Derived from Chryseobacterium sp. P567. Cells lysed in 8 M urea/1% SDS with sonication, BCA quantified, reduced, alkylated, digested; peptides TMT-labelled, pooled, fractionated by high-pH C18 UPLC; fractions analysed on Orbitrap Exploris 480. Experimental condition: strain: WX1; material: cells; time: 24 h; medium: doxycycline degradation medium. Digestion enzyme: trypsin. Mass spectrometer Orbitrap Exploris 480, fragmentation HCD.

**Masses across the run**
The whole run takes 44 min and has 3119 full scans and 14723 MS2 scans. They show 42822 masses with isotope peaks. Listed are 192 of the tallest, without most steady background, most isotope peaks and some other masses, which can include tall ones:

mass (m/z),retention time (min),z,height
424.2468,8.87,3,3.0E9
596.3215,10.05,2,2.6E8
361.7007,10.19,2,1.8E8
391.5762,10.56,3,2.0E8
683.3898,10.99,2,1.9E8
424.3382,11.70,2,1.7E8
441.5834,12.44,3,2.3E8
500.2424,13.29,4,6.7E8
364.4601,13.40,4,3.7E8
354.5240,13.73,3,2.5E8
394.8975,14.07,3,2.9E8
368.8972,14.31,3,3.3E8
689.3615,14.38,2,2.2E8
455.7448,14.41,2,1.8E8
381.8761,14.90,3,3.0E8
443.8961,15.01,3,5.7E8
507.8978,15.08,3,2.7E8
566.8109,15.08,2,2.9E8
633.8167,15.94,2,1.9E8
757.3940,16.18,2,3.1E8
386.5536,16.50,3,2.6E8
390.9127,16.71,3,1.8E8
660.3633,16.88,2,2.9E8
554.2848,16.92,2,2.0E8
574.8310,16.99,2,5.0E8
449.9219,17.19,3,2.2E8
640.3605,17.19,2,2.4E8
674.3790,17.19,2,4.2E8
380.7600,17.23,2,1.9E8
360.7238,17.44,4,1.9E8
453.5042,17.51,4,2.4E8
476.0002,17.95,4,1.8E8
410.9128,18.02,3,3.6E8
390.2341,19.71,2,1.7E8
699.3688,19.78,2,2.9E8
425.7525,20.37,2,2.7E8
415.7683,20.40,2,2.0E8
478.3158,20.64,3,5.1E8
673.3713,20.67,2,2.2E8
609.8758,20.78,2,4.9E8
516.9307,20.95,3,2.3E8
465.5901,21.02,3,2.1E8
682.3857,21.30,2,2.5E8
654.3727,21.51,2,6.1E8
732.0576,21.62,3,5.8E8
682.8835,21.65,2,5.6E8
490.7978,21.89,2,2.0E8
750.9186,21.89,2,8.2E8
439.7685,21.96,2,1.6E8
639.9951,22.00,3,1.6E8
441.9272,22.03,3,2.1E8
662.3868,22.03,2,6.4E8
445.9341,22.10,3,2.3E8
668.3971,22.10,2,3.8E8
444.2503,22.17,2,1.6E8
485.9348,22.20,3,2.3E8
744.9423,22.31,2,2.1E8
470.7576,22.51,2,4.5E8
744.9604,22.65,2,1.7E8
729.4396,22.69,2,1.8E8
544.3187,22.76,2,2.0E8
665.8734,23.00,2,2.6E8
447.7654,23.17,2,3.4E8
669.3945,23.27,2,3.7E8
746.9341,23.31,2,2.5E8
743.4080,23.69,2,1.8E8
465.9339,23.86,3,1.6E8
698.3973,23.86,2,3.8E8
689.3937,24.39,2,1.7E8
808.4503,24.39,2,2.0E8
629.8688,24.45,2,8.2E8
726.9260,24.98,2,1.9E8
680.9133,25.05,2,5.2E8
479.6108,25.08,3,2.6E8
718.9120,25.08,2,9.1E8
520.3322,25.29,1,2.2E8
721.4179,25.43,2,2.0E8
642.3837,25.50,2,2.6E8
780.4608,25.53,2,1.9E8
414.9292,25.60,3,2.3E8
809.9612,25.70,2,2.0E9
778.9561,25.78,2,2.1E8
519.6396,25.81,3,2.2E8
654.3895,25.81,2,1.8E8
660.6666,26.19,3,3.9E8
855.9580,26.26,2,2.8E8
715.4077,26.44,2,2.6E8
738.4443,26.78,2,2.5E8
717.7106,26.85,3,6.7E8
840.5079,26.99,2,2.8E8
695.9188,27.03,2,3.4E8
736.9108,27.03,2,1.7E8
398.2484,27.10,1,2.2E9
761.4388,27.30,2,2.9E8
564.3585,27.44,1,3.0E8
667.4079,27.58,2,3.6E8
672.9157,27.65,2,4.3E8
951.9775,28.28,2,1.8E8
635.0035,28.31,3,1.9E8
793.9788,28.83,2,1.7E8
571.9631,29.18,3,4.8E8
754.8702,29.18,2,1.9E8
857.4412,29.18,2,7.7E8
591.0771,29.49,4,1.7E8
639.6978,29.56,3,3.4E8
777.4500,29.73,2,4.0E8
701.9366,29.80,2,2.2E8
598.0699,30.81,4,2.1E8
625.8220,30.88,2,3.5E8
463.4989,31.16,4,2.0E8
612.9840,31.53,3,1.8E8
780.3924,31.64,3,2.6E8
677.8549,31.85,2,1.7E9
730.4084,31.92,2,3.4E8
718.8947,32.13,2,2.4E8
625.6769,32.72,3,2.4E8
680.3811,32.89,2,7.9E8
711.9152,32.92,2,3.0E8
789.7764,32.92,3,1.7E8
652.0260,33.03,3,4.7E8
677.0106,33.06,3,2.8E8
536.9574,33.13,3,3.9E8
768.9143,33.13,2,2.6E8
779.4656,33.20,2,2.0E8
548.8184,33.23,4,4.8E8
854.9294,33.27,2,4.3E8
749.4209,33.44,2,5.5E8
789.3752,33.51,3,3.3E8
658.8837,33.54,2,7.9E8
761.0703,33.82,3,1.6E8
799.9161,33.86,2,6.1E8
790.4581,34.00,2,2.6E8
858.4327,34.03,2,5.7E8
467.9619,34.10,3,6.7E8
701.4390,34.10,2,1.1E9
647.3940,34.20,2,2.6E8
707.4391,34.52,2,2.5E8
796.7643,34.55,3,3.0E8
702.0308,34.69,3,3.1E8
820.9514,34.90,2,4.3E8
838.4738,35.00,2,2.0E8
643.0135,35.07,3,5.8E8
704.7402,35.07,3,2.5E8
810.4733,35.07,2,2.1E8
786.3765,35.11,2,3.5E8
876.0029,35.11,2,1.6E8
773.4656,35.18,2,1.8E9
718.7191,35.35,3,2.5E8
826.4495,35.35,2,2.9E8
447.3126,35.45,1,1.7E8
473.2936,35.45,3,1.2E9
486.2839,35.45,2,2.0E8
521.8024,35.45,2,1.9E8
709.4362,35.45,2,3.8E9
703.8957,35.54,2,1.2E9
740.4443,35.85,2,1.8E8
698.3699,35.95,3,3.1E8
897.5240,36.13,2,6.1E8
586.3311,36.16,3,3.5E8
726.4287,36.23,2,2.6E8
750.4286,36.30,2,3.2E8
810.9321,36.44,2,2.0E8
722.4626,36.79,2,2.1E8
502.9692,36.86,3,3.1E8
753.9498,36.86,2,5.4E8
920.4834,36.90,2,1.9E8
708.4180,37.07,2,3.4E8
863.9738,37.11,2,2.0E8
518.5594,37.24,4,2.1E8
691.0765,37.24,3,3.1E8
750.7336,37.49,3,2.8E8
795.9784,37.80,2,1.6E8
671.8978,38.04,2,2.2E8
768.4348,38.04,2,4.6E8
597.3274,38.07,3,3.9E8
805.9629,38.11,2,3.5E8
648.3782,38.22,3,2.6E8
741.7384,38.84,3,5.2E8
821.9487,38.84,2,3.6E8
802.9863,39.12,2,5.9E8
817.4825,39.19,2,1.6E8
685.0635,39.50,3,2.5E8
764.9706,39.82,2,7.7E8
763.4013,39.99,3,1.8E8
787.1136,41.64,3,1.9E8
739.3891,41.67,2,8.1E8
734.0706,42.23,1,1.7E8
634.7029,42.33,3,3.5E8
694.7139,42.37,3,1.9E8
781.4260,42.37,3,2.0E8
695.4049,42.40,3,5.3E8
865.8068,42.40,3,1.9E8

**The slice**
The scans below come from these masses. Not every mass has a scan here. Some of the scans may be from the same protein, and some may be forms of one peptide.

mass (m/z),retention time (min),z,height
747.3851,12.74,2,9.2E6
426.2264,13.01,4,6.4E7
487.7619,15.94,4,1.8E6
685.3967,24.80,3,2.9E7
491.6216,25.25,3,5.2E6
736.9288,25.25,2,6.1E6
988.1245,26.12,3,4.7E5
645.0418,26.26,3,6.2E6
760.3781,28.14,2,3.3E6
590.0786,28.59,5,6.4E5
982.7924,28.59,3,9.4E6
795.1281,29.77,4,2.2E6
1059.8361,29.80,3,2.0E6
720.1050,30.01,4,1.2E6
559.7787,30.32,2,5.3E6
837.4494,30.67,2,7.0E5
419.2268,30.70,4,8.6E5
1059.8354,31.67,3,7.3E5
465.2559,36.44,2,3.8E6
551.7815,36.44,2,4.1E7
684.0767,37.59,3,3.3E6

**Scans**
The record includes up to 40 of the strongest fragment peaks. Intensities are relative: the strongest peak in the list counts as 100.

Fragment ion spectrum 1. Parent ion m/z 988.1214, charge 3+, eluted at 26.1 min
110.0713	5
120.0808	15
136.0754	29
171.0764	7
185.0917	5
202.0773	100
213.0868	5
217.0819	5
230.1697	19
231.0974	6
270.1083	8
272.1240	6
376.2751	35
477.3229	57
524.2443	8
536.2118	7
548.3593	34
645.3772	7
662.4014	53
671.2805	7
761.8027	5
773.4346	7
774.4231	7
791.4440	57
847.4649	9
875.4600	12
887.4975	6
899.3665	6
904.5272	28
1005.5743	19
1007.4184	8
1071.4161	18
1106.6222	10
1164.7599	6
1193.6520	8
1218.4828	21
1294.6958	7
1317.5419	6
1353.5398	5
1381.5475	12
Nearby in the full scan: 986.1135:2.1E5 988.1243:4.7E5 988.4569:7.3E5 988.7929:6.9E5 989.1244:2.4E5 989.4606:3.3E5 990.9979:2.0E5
Matched peaks: 110.0713 (imm(H)), 120.0808 (imm(F)), 136.0754 (imm(Y)), 213.0868 (int(TE-H2O)), 217.0819 (b2), 230.1697 (tag ion), 231.0974 (int(TE)), 376.2751 (y1), 477.3229 (y2), 524.2443 (b5), 536.2118 (b10++), 548.3593 (y3), 645.3772 (y4-NH3), 662.4014 (y4), 671.2805 (b6), 761.8027 (b14-NH3++), 773.4346 (y5-H2O), 774.4231 (y5-NH3), 791.4440 (y5), 887.4975 (y6-NH3), 899.3665 (b8), 904.5272 (y6), 1005.5743 (y7), 1007.4184 (b10-CH4SO), 1071.4161 (b10), 1106.6222 (y8), 1193.6520 (y9), 1218.4828 (b11), 1294.6958 (y10), 1317.5419 (b12-CH4SO), 1381.5475 (b12)
Candidates, best first:
#1 TDVAHM[Oxidation]NNGDFYGTETSTTLENATK[TMT6plex]	0.99
From: Isocitrate dehydrogenase [NADP] (AOB46_01205, A0A0N0IXX7, Chryseobacterium indologenes)

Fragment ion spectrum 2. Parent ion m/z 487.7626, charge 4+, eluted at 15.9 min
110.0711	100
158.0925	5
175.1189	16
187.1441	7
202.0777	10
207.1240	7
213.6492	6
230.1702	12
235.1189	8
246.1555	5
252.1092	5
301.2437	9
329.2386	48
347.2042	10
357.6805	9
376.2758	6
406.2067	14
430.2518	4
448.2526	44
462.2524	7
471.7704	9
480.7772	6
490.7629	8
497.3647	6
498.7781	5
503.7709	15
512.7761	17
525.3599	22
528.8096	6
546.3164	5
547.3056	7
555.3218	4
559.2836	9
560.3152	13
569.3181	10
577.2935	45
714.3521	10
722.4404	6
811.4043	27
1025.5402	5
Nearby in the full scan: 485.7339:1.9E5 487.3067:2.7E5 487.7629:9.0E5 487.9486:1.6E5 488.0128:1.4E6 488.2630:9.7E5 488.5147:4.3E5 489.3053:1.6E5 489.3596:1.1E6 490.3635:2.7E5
Matched peaks: 110.0711 (imm(H)), 158.0925 (y1-NH3), 175.1189 (y1), 207.1240 (int(PH-CO)), 230.1702 (tag ion), 235.1189 (int(PH)), 246.1555 (y2), 252.1092 (int(NH)), 301.2437 (a1), 329.2386 (b1), 347.2042 (y3), 357.6805 (y6++), 406.2067 (y7++), 448.2526 (y4), 462.2524 (b6++), 497.3647 (a3), 503.7709 (b7-H2O++), 512.7761 (b7++), 525.3599 (b3), 559.2836 (y5-H2O), 560.3152 (b8-H2O++), 569.3181 (b8++), 577.2935 (y5), 714.3521 (y6), 722.4404 (b5-CH4SO), 811.4043 (y7), 1025.5402 (y9)
Candidates, best first:
#1 [TMT6plex]-VPVM[Oxidation]NHTIPHQ[Deamidated]TTAR	0.99
From: Small ribosomal subunit protein uS5 (rpsE, A0A1Z3W7G6, Chryseobacterium indologenes)

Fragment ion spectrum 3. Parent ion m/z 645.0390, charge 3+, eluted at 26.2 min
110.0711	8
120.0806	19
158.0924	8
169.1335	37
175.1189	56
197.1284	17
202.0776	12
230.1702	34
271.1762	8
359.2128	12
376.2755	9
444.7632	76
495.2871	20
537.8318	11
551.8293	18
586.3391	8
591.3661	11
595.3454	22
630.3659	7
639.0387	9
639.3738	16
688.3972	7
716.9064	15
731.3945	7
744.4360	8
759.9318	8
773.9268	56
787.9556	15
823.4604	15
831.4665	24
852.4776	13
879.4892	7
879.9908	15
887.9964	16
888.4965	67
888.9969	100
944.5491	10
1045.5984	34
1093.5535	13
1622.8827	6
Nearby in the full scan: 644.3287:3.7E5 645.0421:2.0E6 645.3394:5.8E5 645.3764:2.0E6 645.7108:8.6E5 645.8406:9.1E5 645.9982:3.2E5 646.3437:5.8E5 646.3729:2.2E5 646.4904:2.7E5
Matched peaks: 158.0924 (y1-NH3), 175.1189 (y1), 230.1702 (tag ion), 271.1762 (y2-NH3), 359.2128 (b1), 444.7632 (b4++), 495.2871 (b5++), 551.8293 (b6++), 586.3391 (b7-H2O++), 595.3454 (b7++), 639.0387 (p-H2O+++), 639.3738 (p-H2O+++ 13C), 688.3972 (b9++), 716.9064 (b10++), 744.4360 (y7), 773.9268 (b11++), 787.9556 (y13++), 823.4604 (b12++), 831.4665 (y8), 944.5491 (y9), 1045.5984 (y10)
Candidates, best first:
#1 [TMT6plex]-EGK[TMT6plex]DTISVSGNVLR	0.99
From: Isocitrate dehydrogenase [NADP] (AOB46_01205, A0A0N0IXX7, Chryseobacterium indologenes)

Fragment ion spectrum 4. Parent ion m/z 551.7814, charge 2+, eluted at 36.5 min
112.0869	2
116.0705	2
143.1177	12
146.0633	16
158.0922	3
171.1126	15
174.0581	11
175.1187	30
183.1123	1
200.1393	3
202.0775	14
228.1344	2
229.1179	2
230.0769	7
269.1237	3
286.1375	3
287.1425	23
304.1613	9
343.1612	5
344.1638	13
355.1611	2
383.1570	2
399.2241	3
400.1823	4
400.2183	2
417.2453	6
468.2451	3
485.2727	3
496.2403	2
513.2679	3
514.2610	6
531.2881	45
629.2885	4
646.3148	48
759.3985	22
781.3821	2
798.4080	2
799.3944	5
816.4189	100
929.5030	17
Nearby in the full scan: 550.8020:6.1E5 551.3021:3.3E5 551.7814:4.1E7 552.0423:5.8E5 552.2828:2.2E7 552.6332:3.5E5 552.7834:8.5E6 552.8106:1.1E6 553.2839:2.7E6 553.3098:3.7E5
Matched peaks: 112.0869 (imm(R-NH3)), 143.1177 (int(LG-CO)), 146.0633 (a1), 158.0922 (y1-NH3), 171.1126 (int(LG)), 174.0581 (b1), 175.1187 (y1), 200.1393 (int(NI-CO)), 228.1344 (int(NI)), 229.1179 (int(LD)), 230.0769 (int(DN)), 286.1375 (int(GLD)), 287.1425 (b2), 304.1613 (y2), 343.1612 (int(LDN)), 344.1638 (b3), 399.2241 (int(LGLD)), 400.1823 (int(GLDN)), 400.2183 (y3-NH3), 417.2453 (y3), 514.2610 (y4-NH3), 531.2881 (y4), 629.2885 (y5-NH3), 646.3148 (y5), 759.3985 (y6), 798.4080 (y7-H2O), 799.3944 (b7), 816.4189 (y7), 929.5030 (y8)
Candidates, best first:
#1 [Acetyl]-MLGLDNIER	0.99
From: Small ribosomal subunit protein uS5 (rpsE, A0A1Z3W7G6, Chryseobacterium indologenes)

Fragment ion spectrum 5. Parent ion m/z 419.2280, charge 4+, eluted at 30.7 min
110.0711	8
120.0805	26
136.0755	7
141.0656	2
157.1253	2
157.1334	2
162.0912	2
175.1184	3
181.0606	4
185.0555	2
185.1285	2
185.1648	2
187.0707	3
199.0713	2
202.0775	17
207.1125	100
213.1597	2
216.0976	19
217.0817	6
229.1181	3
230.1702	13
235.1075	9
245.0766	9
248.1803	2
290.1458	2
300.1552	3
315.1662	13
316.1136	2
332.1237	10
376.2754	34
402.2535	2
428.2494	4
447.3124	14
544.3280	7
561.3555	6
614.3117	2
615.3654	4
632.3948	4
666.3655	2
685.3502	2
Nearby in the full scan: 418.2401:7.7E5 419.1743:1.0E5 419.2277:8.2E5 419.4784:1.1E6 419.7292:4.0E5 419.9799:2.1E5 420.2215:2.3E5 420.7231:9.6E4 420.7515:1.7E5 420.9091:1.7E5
Matched peaks: 199.0713 (b2-NH3), 216.0976 (b2), 230.1702 (tag ion), 300.1552 (int(LAD)), 315.1662 (b3), 316.1136 (int(DEA)), 376.2754 (y1), 428.2494 (b4), 447.3124 (y2), 544.3280 (y3-NH3), 561.3555 (y3), 614.3117 (b6), 615.3654 (y4-NH3), 632.3948 (y4), 685.3502 (b7)
Candidates, best first:
#1 SQVLADALDEANAK[TMT6plex]	0.99
From: a variant or close relative of Isocitrate dehydrogenase [NADP] (AOB46_01205, A0A0N0IXX7, Chryseobacterium indologenes)

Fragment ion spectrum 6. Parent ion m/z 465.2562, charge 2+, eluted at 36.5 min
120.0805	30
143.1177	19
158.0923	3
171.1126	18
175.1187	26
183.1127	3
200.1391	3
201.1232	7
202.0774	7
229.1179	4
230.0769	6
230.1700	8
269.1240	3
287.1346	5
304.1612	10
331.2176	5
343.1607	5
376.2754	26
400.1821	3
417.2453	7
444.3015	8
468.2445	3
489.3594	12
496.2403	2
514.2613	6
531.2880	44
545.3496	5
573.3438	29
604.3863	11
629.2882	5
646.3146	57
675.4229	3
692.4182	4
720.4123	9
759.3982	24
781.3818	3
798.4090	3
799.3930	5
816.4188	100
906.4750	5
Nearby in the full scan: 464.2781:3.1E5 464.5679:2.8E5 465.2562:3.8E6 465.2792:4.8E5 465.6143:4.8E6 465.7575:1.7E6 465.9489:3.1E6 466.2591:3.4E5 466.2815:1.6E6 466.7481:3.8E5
Compared with scan 4, this peptide measures about 173.05 Da lighter. Shared peaks include scan 4's y1, y2, y3, y4, y5, y6 and y7. Shifted by that mass: that scan's b3 to 171.1126 (b2 here).
Matched peaks: 143.1177 (a2), 158.0923 (y1-NH3), 171.1126 (b2), 175.1187 (y1), 201.1232 (int(LD-CO)), 229.1179 (int(LD)), 230.0769 (int(DN)), 287.1346 (y2-NH3), 304.1612 (y2), 343.1607 (int(LDN)), 400.1821 (int(GLDN)), 417.2453 (y3), 496.2403 (b5-NH3), 514.2613 (y4-NH3), 531.2880 (y4), 629.2882 (y5-NH3), 646.3146 (y5), 759.3982 (y6), 798.4090 (y7-H2O), 799.3930 (y7-NH3), 816.4188 (y7)
Candidates, best first:
#1 LGLDNIER	0.99
From: Small ribosomal subunit protein uS5 (rpsE, A0A1Z3W7G6, Chryseobacterium indologenes)

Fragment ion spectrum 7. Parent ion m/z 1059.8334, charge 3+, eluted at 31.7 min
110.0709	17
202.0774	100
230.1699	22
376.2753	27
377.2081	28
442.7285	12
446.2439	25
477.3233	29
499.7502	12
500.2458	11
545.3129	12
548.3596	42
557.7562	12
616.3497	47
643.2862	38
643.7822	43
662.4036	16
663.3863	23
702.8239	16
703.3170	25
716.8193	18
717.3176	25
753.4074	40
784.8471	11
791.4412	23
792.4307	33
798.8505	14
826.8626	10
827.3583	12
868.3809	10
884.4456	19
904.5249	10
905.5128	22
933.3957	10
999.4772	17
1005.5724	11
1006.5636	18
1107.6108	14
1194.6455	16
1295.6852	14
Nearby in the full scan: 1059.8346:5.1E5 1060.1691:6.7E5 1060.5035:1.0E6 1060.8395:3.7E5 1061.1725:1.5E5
Compared with scan 1, the neutral mass is about 215.14 Da heavier. Recurring here: scan 1's y1, y2 and y3. Moved by the same mass: that scan's y5 to 1006.5636 (y7 here).
Matched peaks: 110.0709 (imm(H)), 230.1699 (tag ion), 376.2753 (y1), 377.2081 (b5++), 442.7285 (b6++), 446.2439 (b2), 477.3233 (y2), 500.2458 (b7++), 545.3129 (b3), 548.3596 (y3), 616.3497 (b4), 643.2862 (b10++), 643.7822 (b10++ 13C), 663.3863 (y4), 716.8193 (b11++), 717.3176 (b11++ 13C), 753.4074 (b5), 792.4307 (y5), 826.8626 (b13++), 827.3583 (b13++ 13C), 868.3809 (b14-H2O++), 884.4456 (b6), 905.5128 (y6), 933.3957 (b15-NH3++), 999.4772 (b7), 1006.5636 (y7), 1107.6108 (y8), 1194.6455 (y9), 1295.6852 (y10)
Candidates, best first:
#1 [TMT6plex]-TDVAHMN[Deamidated]NGDFYGTETSTTLEN[Deamidated]ATK[TMT6plex]	0.65
#2 [TMT6plex]-TDVAHMNN[Deamidated]GDFYGTETSTTLEN[Deamidated]ATK[TMT6plex]	0.35
From: Isocitrate dehydrogenase [NADP] (AOB46_01205, A0A0N0IXX7, Chryseobacterium indologenes)

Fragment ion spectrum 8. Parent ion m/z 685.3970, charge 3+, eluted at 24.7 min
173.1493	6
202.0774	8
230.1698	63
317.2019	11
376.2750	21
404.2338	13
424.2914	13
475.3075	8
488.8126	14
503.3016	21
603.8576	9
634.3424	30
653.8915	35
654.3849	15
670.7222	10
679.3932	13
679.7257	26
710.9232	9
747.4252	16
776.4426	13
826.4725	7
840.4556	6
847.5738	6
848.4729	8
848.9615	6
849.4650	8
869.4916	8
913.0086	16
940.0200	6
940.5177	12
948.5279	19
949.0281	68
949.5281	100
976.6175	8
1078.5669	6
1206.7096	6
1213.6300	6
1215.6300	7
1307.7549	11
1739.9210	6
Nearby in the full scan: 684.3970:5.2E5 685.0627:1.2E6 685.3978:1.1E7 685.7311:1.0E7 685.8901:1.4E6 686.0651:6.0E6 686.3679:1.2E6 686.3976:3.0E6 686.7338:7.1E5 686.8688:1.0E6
Matched peaks: 230.1698 (tag ion), 317.2019 (b1), 376.2750 (y1), 404.2338 (b2), 424.2914 (y3++), 475.3075 (a3), 488.8126 (y4++), 503.3016 (b3), 603.8576 (y6++), 634.3424 (b4), 654.3849 (y7++), 679.3932 (p-H2O+++), 679.7257 (p-NH3+++), 710.9232 (y8++), 747.4252 (b5), 776.4426 (y9++), 847.5738 (y3), 848.4729 (b6), 869.4916 (y11++), 949.5281 (b7), 976.6175 (y4), 1078.5669 (b8), 1206.7096 (y6), 1307.7549 (y7)
Candidates, best first:
#1 [TMT6plex]-SSVMITTEENK[TMT6plex]K[TMT6plex]	0.99
From: MBL fold metallo-hydrolase (EG352_21405, A0AAD0Z0Q2, Chryseobacterium indologenes)

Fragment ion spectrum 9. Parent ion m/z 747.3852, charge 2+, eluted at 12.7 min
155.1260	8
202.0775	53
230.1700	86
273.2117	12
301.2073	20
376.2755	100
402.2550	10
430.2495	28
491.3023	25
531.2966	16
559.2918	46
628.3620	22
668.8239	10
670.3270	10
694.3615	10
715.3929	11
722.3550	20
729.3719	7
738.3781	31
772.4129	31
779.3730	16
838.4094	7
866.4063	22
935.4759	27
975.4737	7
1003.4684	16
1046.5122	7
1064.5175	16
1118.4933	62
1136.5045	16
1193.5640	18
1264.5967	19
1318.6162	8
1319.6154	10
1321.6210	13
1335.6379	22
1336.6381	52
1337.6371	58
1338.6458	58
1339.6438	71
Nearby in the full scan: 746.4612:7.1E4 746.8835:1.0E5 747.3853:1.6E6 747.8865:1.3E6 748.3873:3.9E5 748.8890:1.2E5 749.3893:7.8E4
Matched peaks: 230.1700 (tag ion), 273.2117 (a1), 301.2073 (b1), 376.2755 (y1), 402.2550 (a2), 430.2495 (b2), 491.3023 (y2), 531.2966 (a3), 559.2918 (b3), 628.3620 (y3), 694.3615 (a4), 715.3929 (y4), 722.3550 (b4), 738.3781 (p-H2O++), 772.4129 (y5), 779.3730 (b5), 838.4094 (a6), 866.4063 (b6), 935.4759 (y6), 975.4737 (a7), 1003.4684 (b7), 1046.5122 (y7-H2O), 1064.5175 (y7), 1118.4933 (b8), 1193.5640 (y8)
Candidates, best first:
#1 [TMT6plex]-AEEYGSHDK[TMT6plex]	0.99
From: Isocitrate dehydrogenase [NADP] (AOB46_01205, A0A0N0IXX7, Chryseobacterium indologenes)

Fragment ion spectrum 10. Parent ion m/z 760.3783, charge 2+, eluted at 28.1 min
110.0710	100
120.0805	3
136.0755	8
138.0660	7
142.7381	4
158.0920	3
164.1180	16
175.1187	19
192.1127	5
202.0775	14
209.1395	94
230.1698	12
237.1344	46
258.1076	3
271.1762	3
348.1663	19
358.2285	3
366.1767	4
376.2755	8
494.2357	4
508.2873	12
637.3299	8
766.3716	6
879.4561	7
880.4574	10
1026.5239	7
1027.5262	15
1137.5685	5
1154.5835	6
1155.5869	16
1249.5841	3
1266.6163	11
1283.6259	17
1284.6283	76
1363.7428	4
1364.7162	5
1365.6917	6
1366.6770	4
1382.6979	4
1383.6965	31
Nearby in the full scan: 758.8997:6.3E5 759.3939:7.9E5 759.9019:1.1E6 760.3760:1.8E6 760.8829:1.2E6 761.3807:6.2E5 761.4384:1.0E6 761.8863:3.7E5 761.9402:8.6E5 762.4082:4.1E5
Matched peaks: 110.0710 (imm(H)), 120.0805 (imm(F)), 136.0755 (imm(Y)), 158.0920 (y1-NH3), 175.1187 (y1), 209.1395 (a2), 237.1344 (b2), 258.1076 (int(EQ)), 271.1762 (y2-NH3), 348.1663 (b3-H2O), 366.1767 (b3), 494.2357 (b4), 508.2873 (y4), 637.3299 (y5), 766.3716 (y6), 879.4561 (y7), 1026.5239 (y8), 1154.5835 (y9), 1283.6259 (y10), 1382.6979 (y11)
Candidates, best first:
#1 HVEQFLEEGYLR	0.50
#2 HVEQFIEEGYLR	0.50
From: Isocitrate dehydrogenase [NADP] (AOB46_01205, A0A0N0IXX7, Chryseobacterium indologenes)

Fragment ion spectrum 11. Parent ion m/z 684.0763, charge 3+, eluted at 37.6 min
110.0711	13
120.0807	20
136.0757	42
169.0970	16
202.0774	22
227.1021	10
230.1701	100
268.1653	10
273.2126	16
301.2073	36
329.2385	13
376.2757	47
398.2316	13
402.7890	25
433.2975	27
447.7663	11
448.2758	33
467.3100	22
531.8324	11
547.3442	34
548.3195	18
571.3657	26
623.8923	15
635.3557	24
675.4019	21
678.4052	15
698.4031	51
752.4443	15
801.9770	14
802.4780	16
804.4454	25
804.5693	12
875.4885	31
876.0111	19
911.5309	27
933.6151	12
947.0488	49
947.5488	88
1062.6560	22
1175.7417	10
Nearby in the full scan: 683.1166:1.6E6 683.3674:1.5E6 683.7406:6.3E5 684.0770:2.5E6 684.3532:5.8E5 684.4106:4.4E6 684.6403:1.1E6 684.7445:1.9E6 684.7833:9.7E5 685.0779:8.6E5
Matched peaks: 120.0807 (imm(F)), 230.1701 (tag ion), 273.2126 (a1), 301.2073 (b1), 376.2757 (y1), 402.7890 (y3++), 448.2758 (b2), 467.3100 (y4++), 531.8324 (y5++), 547.3442 (b3), 623.8923 (y7++), 675.4019 (b4), 678.4052 (p-NH3+++), 752.4443 (y9++), 801.9770 (y10++), 802.4780 (y10++ 13C), 804.4454 (b5), 804.5693 (y3), 875.4885 (b6), 933.6151 (y4), 1062.6560 (y5), 1175.7417 (y6)
Candidates, best first:
#1 [TMT6plex]-AFVQEAIEEAK[TMT6plex]K[TMT6plex]	0.99
From: Isocitrate dehydrogenase [NADP] (AOB46_01205, A0A0N0IXX7, Chryseobacterium indologenes)

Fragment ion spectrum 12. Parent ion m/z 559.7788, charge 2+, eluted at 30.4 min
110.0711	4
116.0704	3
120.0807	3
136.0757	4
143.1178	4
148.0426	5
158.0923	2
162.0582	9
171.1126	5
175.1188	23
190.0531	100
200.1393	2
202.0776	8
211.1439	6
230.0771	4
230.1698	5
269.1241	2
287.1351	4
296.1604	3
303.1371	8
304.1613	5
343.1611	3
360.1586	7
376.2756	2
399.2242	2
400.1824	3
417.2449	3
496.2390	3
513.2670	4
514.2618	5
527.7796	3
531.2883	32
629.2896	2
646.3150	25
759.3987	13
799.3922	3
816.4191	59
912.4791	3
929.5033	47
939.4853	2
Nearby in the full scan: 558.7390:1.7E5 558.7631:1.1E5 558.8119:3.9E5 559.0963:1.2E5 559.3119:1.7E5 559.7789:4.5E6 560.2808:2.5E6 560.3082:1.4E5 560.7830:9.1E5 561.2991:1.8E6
Against scan 4, this peptide measures about 15.99 Da heavier. Recurring here: scan 4's y1, y2, y3, y4, y5, y6, y7 and y8. Shifted by that mass: scan 4's b1 to 190.0531, b2 to 303.1371, b3 to 360.1586.
Matched peaks: 143.1178 (int(LG-CO)), 158.0923 (y1-NH3), 162.0582 (a1), 171.1126 (int(LG)), 175.1188 (y1), 190.0531 (b1), 230.0771 (int(DN)), 287.1351 (y2-NH3), 296.1604 (b3-CH4SO), 303.1371 (b2), 304.1613 (y2), 343.1611 (int(LDN)), 360.1586 (b3), 399.2242 (int(LGLD)), 400.1824 (int(GLDN)), 417.2449 (y3), 514.2618 (y4-NH3), 527.7796 (p-CH4SO++), 531.2883 (y4), 629.2896 (y5-NH3), 646.3150 (y5), 759.3987 (y6), 799.3922 (y7-NH3), 816.4191 (y7), 912.4791 (y8-NH3), 929.5033 (y8)
Candidates, best first:
#1 [Acetyl]-M[Oxidation]LGLDNIER	0.99
From: Small ribosomal subunit protein uS5 (rpsE, A0A1Z3W7G6, Chryseobacterium indologenes)

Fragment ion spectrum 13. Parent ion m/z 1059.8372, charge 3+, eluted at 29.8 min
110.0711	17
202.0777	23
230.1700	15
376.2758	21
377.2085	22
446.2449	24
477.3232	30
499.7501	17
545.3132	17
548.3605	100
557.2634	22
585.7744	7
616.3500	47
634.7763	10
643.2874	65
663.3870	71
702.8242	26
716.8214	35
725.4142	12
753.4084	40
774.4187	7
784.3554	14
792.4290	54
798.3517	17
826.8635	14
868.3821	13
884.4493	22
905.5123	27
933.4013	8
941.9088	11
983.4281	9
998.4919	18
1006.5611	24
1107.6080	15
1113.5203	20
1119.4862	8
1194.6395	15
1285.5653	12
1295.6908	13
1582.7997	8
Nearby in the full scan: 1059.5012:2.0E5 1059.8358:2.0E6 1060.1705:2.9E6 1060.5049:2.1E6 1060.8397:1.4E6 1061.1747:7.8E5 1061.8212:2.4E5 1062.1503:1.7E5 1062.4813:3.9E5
Compared with scan 1, the neutral mass is about 215.15 Da heavier. Recurring here: that scan's y1, y2 and y3.
Matched peaks: 110.0711 (imm(H)), 230.1700 (tag ion), 376.2758 (y1), 377.2085 (b5++), 446.2449 (b2), 477.3232 (y2), 499.7501 (b7++), 545.3132 (b3), 548.3605 (y3), 557.2634 (b8++), 585.7744 (b9++), 616.3500 (b4), 634.7763 (b10-NH3++), 643.2874 (b10++), 663.3870 (y4), 716.8214 (b11++), 725.4142 (a5), 753.4084 (b5), 774.4187 (y5-H2O), 792.4290 (y5), 798.3517 (b12++), 826.8635 (b13++), 868.3821 (b14-H2O++), 884.4493 (b6), 905.5123 (y6), 933.4013 (b15-NH3++), 941.9088 (b15++), 983.4281 (b16-H2O++), 998.4919 (b7), 1006.5611 (y7), 1107.6080 (y8), 1113.5203 (b8), 1194.6395 (y9), 1285.5653 (b10), 1295.6908 (y10), 1582.7997 (y13)
Candidates, best first:
#1 [TMT6plex]-TDVAHMNN[Deamidated]GDFYGTETSTTLEN[Deamidated]ATK[TMT6plex]	0.99
From: Isocitrate dehydrogenase [NADP] (AOB46_01205, A0A0N0IXX7, Chryseobacterium indologenes)

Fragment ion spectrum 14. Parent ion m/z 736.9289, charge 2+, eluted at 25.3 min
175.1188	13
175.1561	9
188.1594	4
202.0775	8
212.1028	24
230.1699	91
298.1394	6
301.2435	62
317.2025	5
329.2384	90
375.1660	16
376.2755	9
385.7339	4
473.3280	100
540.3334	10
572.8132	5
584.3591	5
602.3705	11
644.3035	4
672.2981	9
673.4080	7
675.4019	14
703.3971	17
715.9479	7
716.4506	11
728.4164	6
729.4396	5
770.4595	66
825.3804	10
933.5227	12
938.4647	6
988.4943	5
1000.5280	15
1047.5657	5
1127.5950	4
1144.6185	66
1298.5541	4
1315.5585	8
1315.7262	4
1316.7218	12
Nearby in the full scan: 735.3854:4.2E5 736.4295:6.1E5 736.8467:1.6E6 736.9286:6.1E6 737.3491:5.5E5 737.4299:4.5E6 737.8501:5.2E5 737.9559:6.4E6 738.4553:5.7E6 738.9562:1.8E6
Matched peaks: 212.1028 (int(PN)), 230.1699 (tag ion), 298.1394 (int(PAE)), 301.2435 (a1), 329.2384 (b1), 375.1660 (int(PNY)), 376.2755 (y1), 385.7339 (y5++), 473.3280 (y2), 540.3334 (b3), 572.8132 (y8++), 584.3591 (y3-H2O), 602.3705 (y3), 672.2981 (int(PNYPAE)), 673.4080 (y4), 675.4019 (a4), 703.3971 (b4), 728.4164 (p-NH3++), 770.4595 (y5), 933.5227 (y6), 1000.5280 (b7), 1047.5657 (y7), 1127.5950 (y8-NH3), 1144.6185 (y8)
Candidates, best first:
#1 [TMT6plex]-VPNYPAEPK[TMT6plex]	0.99
From: Isocitrate dehydrogenase [NADP] (AOB46_01205, A0A0N0IXX7, Chryseobacterium indologenes)

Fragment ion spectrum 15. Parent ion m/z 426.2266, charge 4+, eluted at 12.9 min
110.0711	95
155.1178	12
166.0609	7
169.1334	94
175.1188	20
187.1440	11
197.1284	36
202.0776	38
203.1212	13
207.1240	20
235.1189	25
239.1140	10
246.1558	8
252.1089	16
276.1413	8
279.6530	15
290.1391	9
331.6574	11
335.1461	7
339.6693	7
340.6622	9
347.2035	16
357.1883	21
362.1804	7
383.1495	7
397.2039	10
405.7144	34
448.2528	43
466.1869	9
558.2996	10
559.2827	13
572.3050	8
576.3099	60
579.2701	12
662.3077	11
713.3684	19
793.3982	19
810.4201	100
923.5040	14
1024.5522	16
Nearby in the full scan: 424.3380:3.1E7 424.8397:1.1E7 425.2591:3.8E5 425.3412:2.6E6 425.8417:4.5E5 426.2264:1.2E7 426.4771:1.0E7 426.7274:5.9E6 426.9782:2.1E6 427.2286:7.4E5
Against scan 2, this peptide measures about 246.14 Da lighter. Shared peaks include that scan's y1, y2, y3 and y4.
Matched peaks: 110.0711 (imm(H)), 169.1334 (a2), 175.1188 (y1), 197.1284 (b2), 207.1240 (int(PH-CO)), 235.1189 (int(PH)), 239.1140 (int(HT)), 246.1558 (y2), 252.1089 (int(NH)), 279.6530 (y5-H2O++), 339.6693 (b6++), 347.2035 (y3), 357.1883 (y6++), 383.1495 (int(MNH)), 397.2039 (y7-NH3++), 405.7144 (y7++), 448.2528 (y4), 558.2996 (y5-H2O), 559.2827 (y5-NH3), 572.3050 (y10-H2O++), 576.3099 (y5), 579.2701 (int(PVMNH)), 713.3684 (y6), 793.3982 (y7-NH3), 810.4201 (y7), 923.5040 (y8), 1024.5522 (y9)
Candidates, best first:
#1 VPVMNHTIPHQTTAR	0.99
From: Small ribosomal subunit protein uS5 (rpsE, A0A1Z3W7G6, Chryseobacterium indologenes)

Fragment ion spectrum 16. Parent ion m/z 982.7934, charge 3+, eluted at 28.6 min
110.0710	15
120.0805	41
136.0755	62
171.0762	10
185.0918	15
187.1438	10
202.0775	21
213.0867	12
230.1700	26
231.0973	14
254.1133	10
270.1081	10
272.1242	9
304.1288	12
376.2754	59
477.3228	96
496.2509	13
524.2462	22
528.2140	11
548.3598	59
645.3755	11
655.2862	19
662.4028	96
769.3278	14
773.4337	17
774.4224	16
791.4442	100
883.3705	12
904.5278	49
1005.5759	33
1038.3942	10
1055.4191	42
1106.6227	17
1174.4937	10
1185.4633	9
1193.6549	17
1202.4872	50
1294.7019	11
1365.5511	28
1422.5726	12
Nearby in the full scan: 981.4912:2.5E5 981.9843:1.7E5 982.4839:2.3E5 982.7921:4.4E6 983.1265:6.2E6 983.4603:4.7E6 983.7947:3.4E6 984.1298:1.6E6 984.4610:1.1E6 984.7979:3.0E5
Relative to scan 1, this peptide measures about 15.98 Da lighter. Recurring here: that scan's y3, y4, y5, y6, y7, y8, y9 and y10. Shifted by that mass, divided by the ion's charge: scan 1's b6 to 655.2862, b8 to 883.3705, b10 to 1055.4191, b10++ to 528.2140, b11 to 1202.4872.
Matched peaks: 110.0710 (imm(H)), 120.0805 (imm(F)), 136.0755 (imm(Y)), 213.0867 (int(TE-H2O)), 230.1700 (tag ion), 231.0973 (int(TE)), 376.2754 (y1), 477.3228 (y2), 496.2509 (a5), 524.2462 (b5), 528.2140 (b10++), 548.3598 (y3), 645.3755 (y4-NH3), 655.2862 (b6), 662.4028 (y4), 769.3278 (b7), 773.4337 (y5-H2O), 774.4224 (y5-NH3), 791.4442 (y5), 883.3705 (b8), 904.5278 (y6), 1005.5759 (y7), 1038.3942 (b10-NH3), 1055.4191 (b10), 1106.6227 (y8), 1174.4937 (a11), 1185.4633 (b11-NH3), 1193.6549 (y9), 1202.4872 (b11), 1294.7019 (y10), 1365.5511 (b12), 1422.5726 (b13)
Candidates, best first:
#1 TDVAHMNNGDFYGTETSTTLENATK[TMT6plex]	0.99
From: Isocitrate dehydrogenase [NADP] (AOB46_01205, A0A0N0IXX7, Chryseobacterium indologenes)

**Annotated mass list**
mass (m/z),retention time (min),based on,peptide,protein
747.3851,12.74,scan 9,[TMT6plex]-AEEYGSHDK[TMT6plex],Isocitrate dehydrogenase [NADP] (A0A0N0IXX7)
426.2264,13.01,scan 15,VPVMNHTIPHQTTAR,rpsE
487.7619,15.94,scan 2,[TMT6plex]-VPVM[Oxidation]NHTIPHQ[Deamidated]TTAR,rpsE
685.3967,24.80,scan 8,[TMT6plex]-SSVMITTEENK[TMT6plex]K[TMT6plex],MBL fold metallo-hydrolase (A0AAD0Z0Q2)
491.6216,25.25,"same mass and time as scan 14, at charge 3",[TMT6plex]-VPNYPAEPK[TMT6plex],Isocitrate dehydrogenase [NADP] (A0A0N0IXX7)
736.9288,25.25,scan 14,[TMT6plex]-VPNYPAEPK[TMT6plex],Isocitrate dehydrogenase [NADP] (A0A0N0IXX7)
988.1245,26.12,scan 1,TDVAHM[Oxidation]NNGDFYGTETSTTLENATK[TMT6plex],Isocitrate dehydrogenase [NADP] (A0A0N0IXX7)
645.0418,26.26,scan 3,[TMT6plex]-EGK[TMT6plex]DTISVSGNVLR,Isocitrate dehydrogenase [NADP] (A0A0N0IXX7)
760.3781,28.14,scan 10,HVEQFLEEGYLR (I or L uncertain),Isocitrate dehydrogenase [NADP] (A0A0N0IXX7)
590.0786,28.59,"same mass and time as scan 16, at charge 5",TDVAHMNNGDFYGTETSTTLENATK[TMT6plex],Isocitrate dehydrogenase [NADP] (A0A0N0IXX7)
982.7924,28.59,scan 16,TDVAHMNNGDFYGTETSTTLENATK[TMT6plex],Isocitrate dehydrogenase [NADP] (A0A0N0IXX7)
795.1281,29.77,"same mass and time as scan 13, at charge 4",[TMT6plex]-TDVAHMNN[Deamidated]GDFYGTETSTTLEN[Deamidated]ATK[TMT6plex],Isocitrate dehydrogenase [NADP] (A0A0N0IXX7)
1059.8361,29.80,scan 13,[TMT6plex]-TDVAHMNN[Deamidated]GDFYGTETSTTLEN[Deamidated]ATK[TMT6plex],Isocitrate dehydrogenase [NADP] (A0A0N0IXX7)
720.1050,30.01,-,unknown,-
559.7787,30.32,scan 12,[Acetyl]-M[Oxidation]LGLDNIER,rpsE
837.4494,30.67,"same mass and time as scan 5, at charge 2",SQVLADALDEANAK[TMT6plex],a variant or close relative of Isocitrate dehydrogenase [NADP] (A0A0N0IXX7)
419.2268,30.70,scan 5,SQVLADALDEANAK[TMT6plex],a variant or close relative of Isocitrate dehydrogenase [NADP] (A0A0N0IXX7)
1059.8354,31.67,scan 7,[TMT6plex]-TDVAHMN[Deamidated]NGDFYGTETSTTLEN[Deamidated]ATK[TMT6plex] (site uncertain),Isocitrate dehydrogenase [NADP] (A0A0N0IXX7)
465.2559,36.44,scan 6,LGLDNIER,rpsE
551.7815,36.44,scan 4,[Acetyl]-MLGLDNIER,rpsE
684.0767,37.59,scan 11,[TMT6plex]-AFVQEAIEEAK[TMT6plex]K[TMT6plex],Isocitrate dehydrogenase [NADP] (A0A0N0IXX7)

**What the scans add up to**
- Scans 1, 3, 5, 7, 9, 10, 11, 13, 14 and 16: 7 peptides of Isocitrate dehydrogenase [NADP] (AOB46_01205, A0A0N0IXX7, Chryseobacterium indologenes) or of its close relatives.
- Scans 2, 4, 6, 12 and 15: 3 peptides of Small ribosomal subunit protein uS5 (rpsE, A0A1Z3W7G6, Chryseobacterium indologenes). These scans cover residues 1-9 and 80-94 of its 173 residues.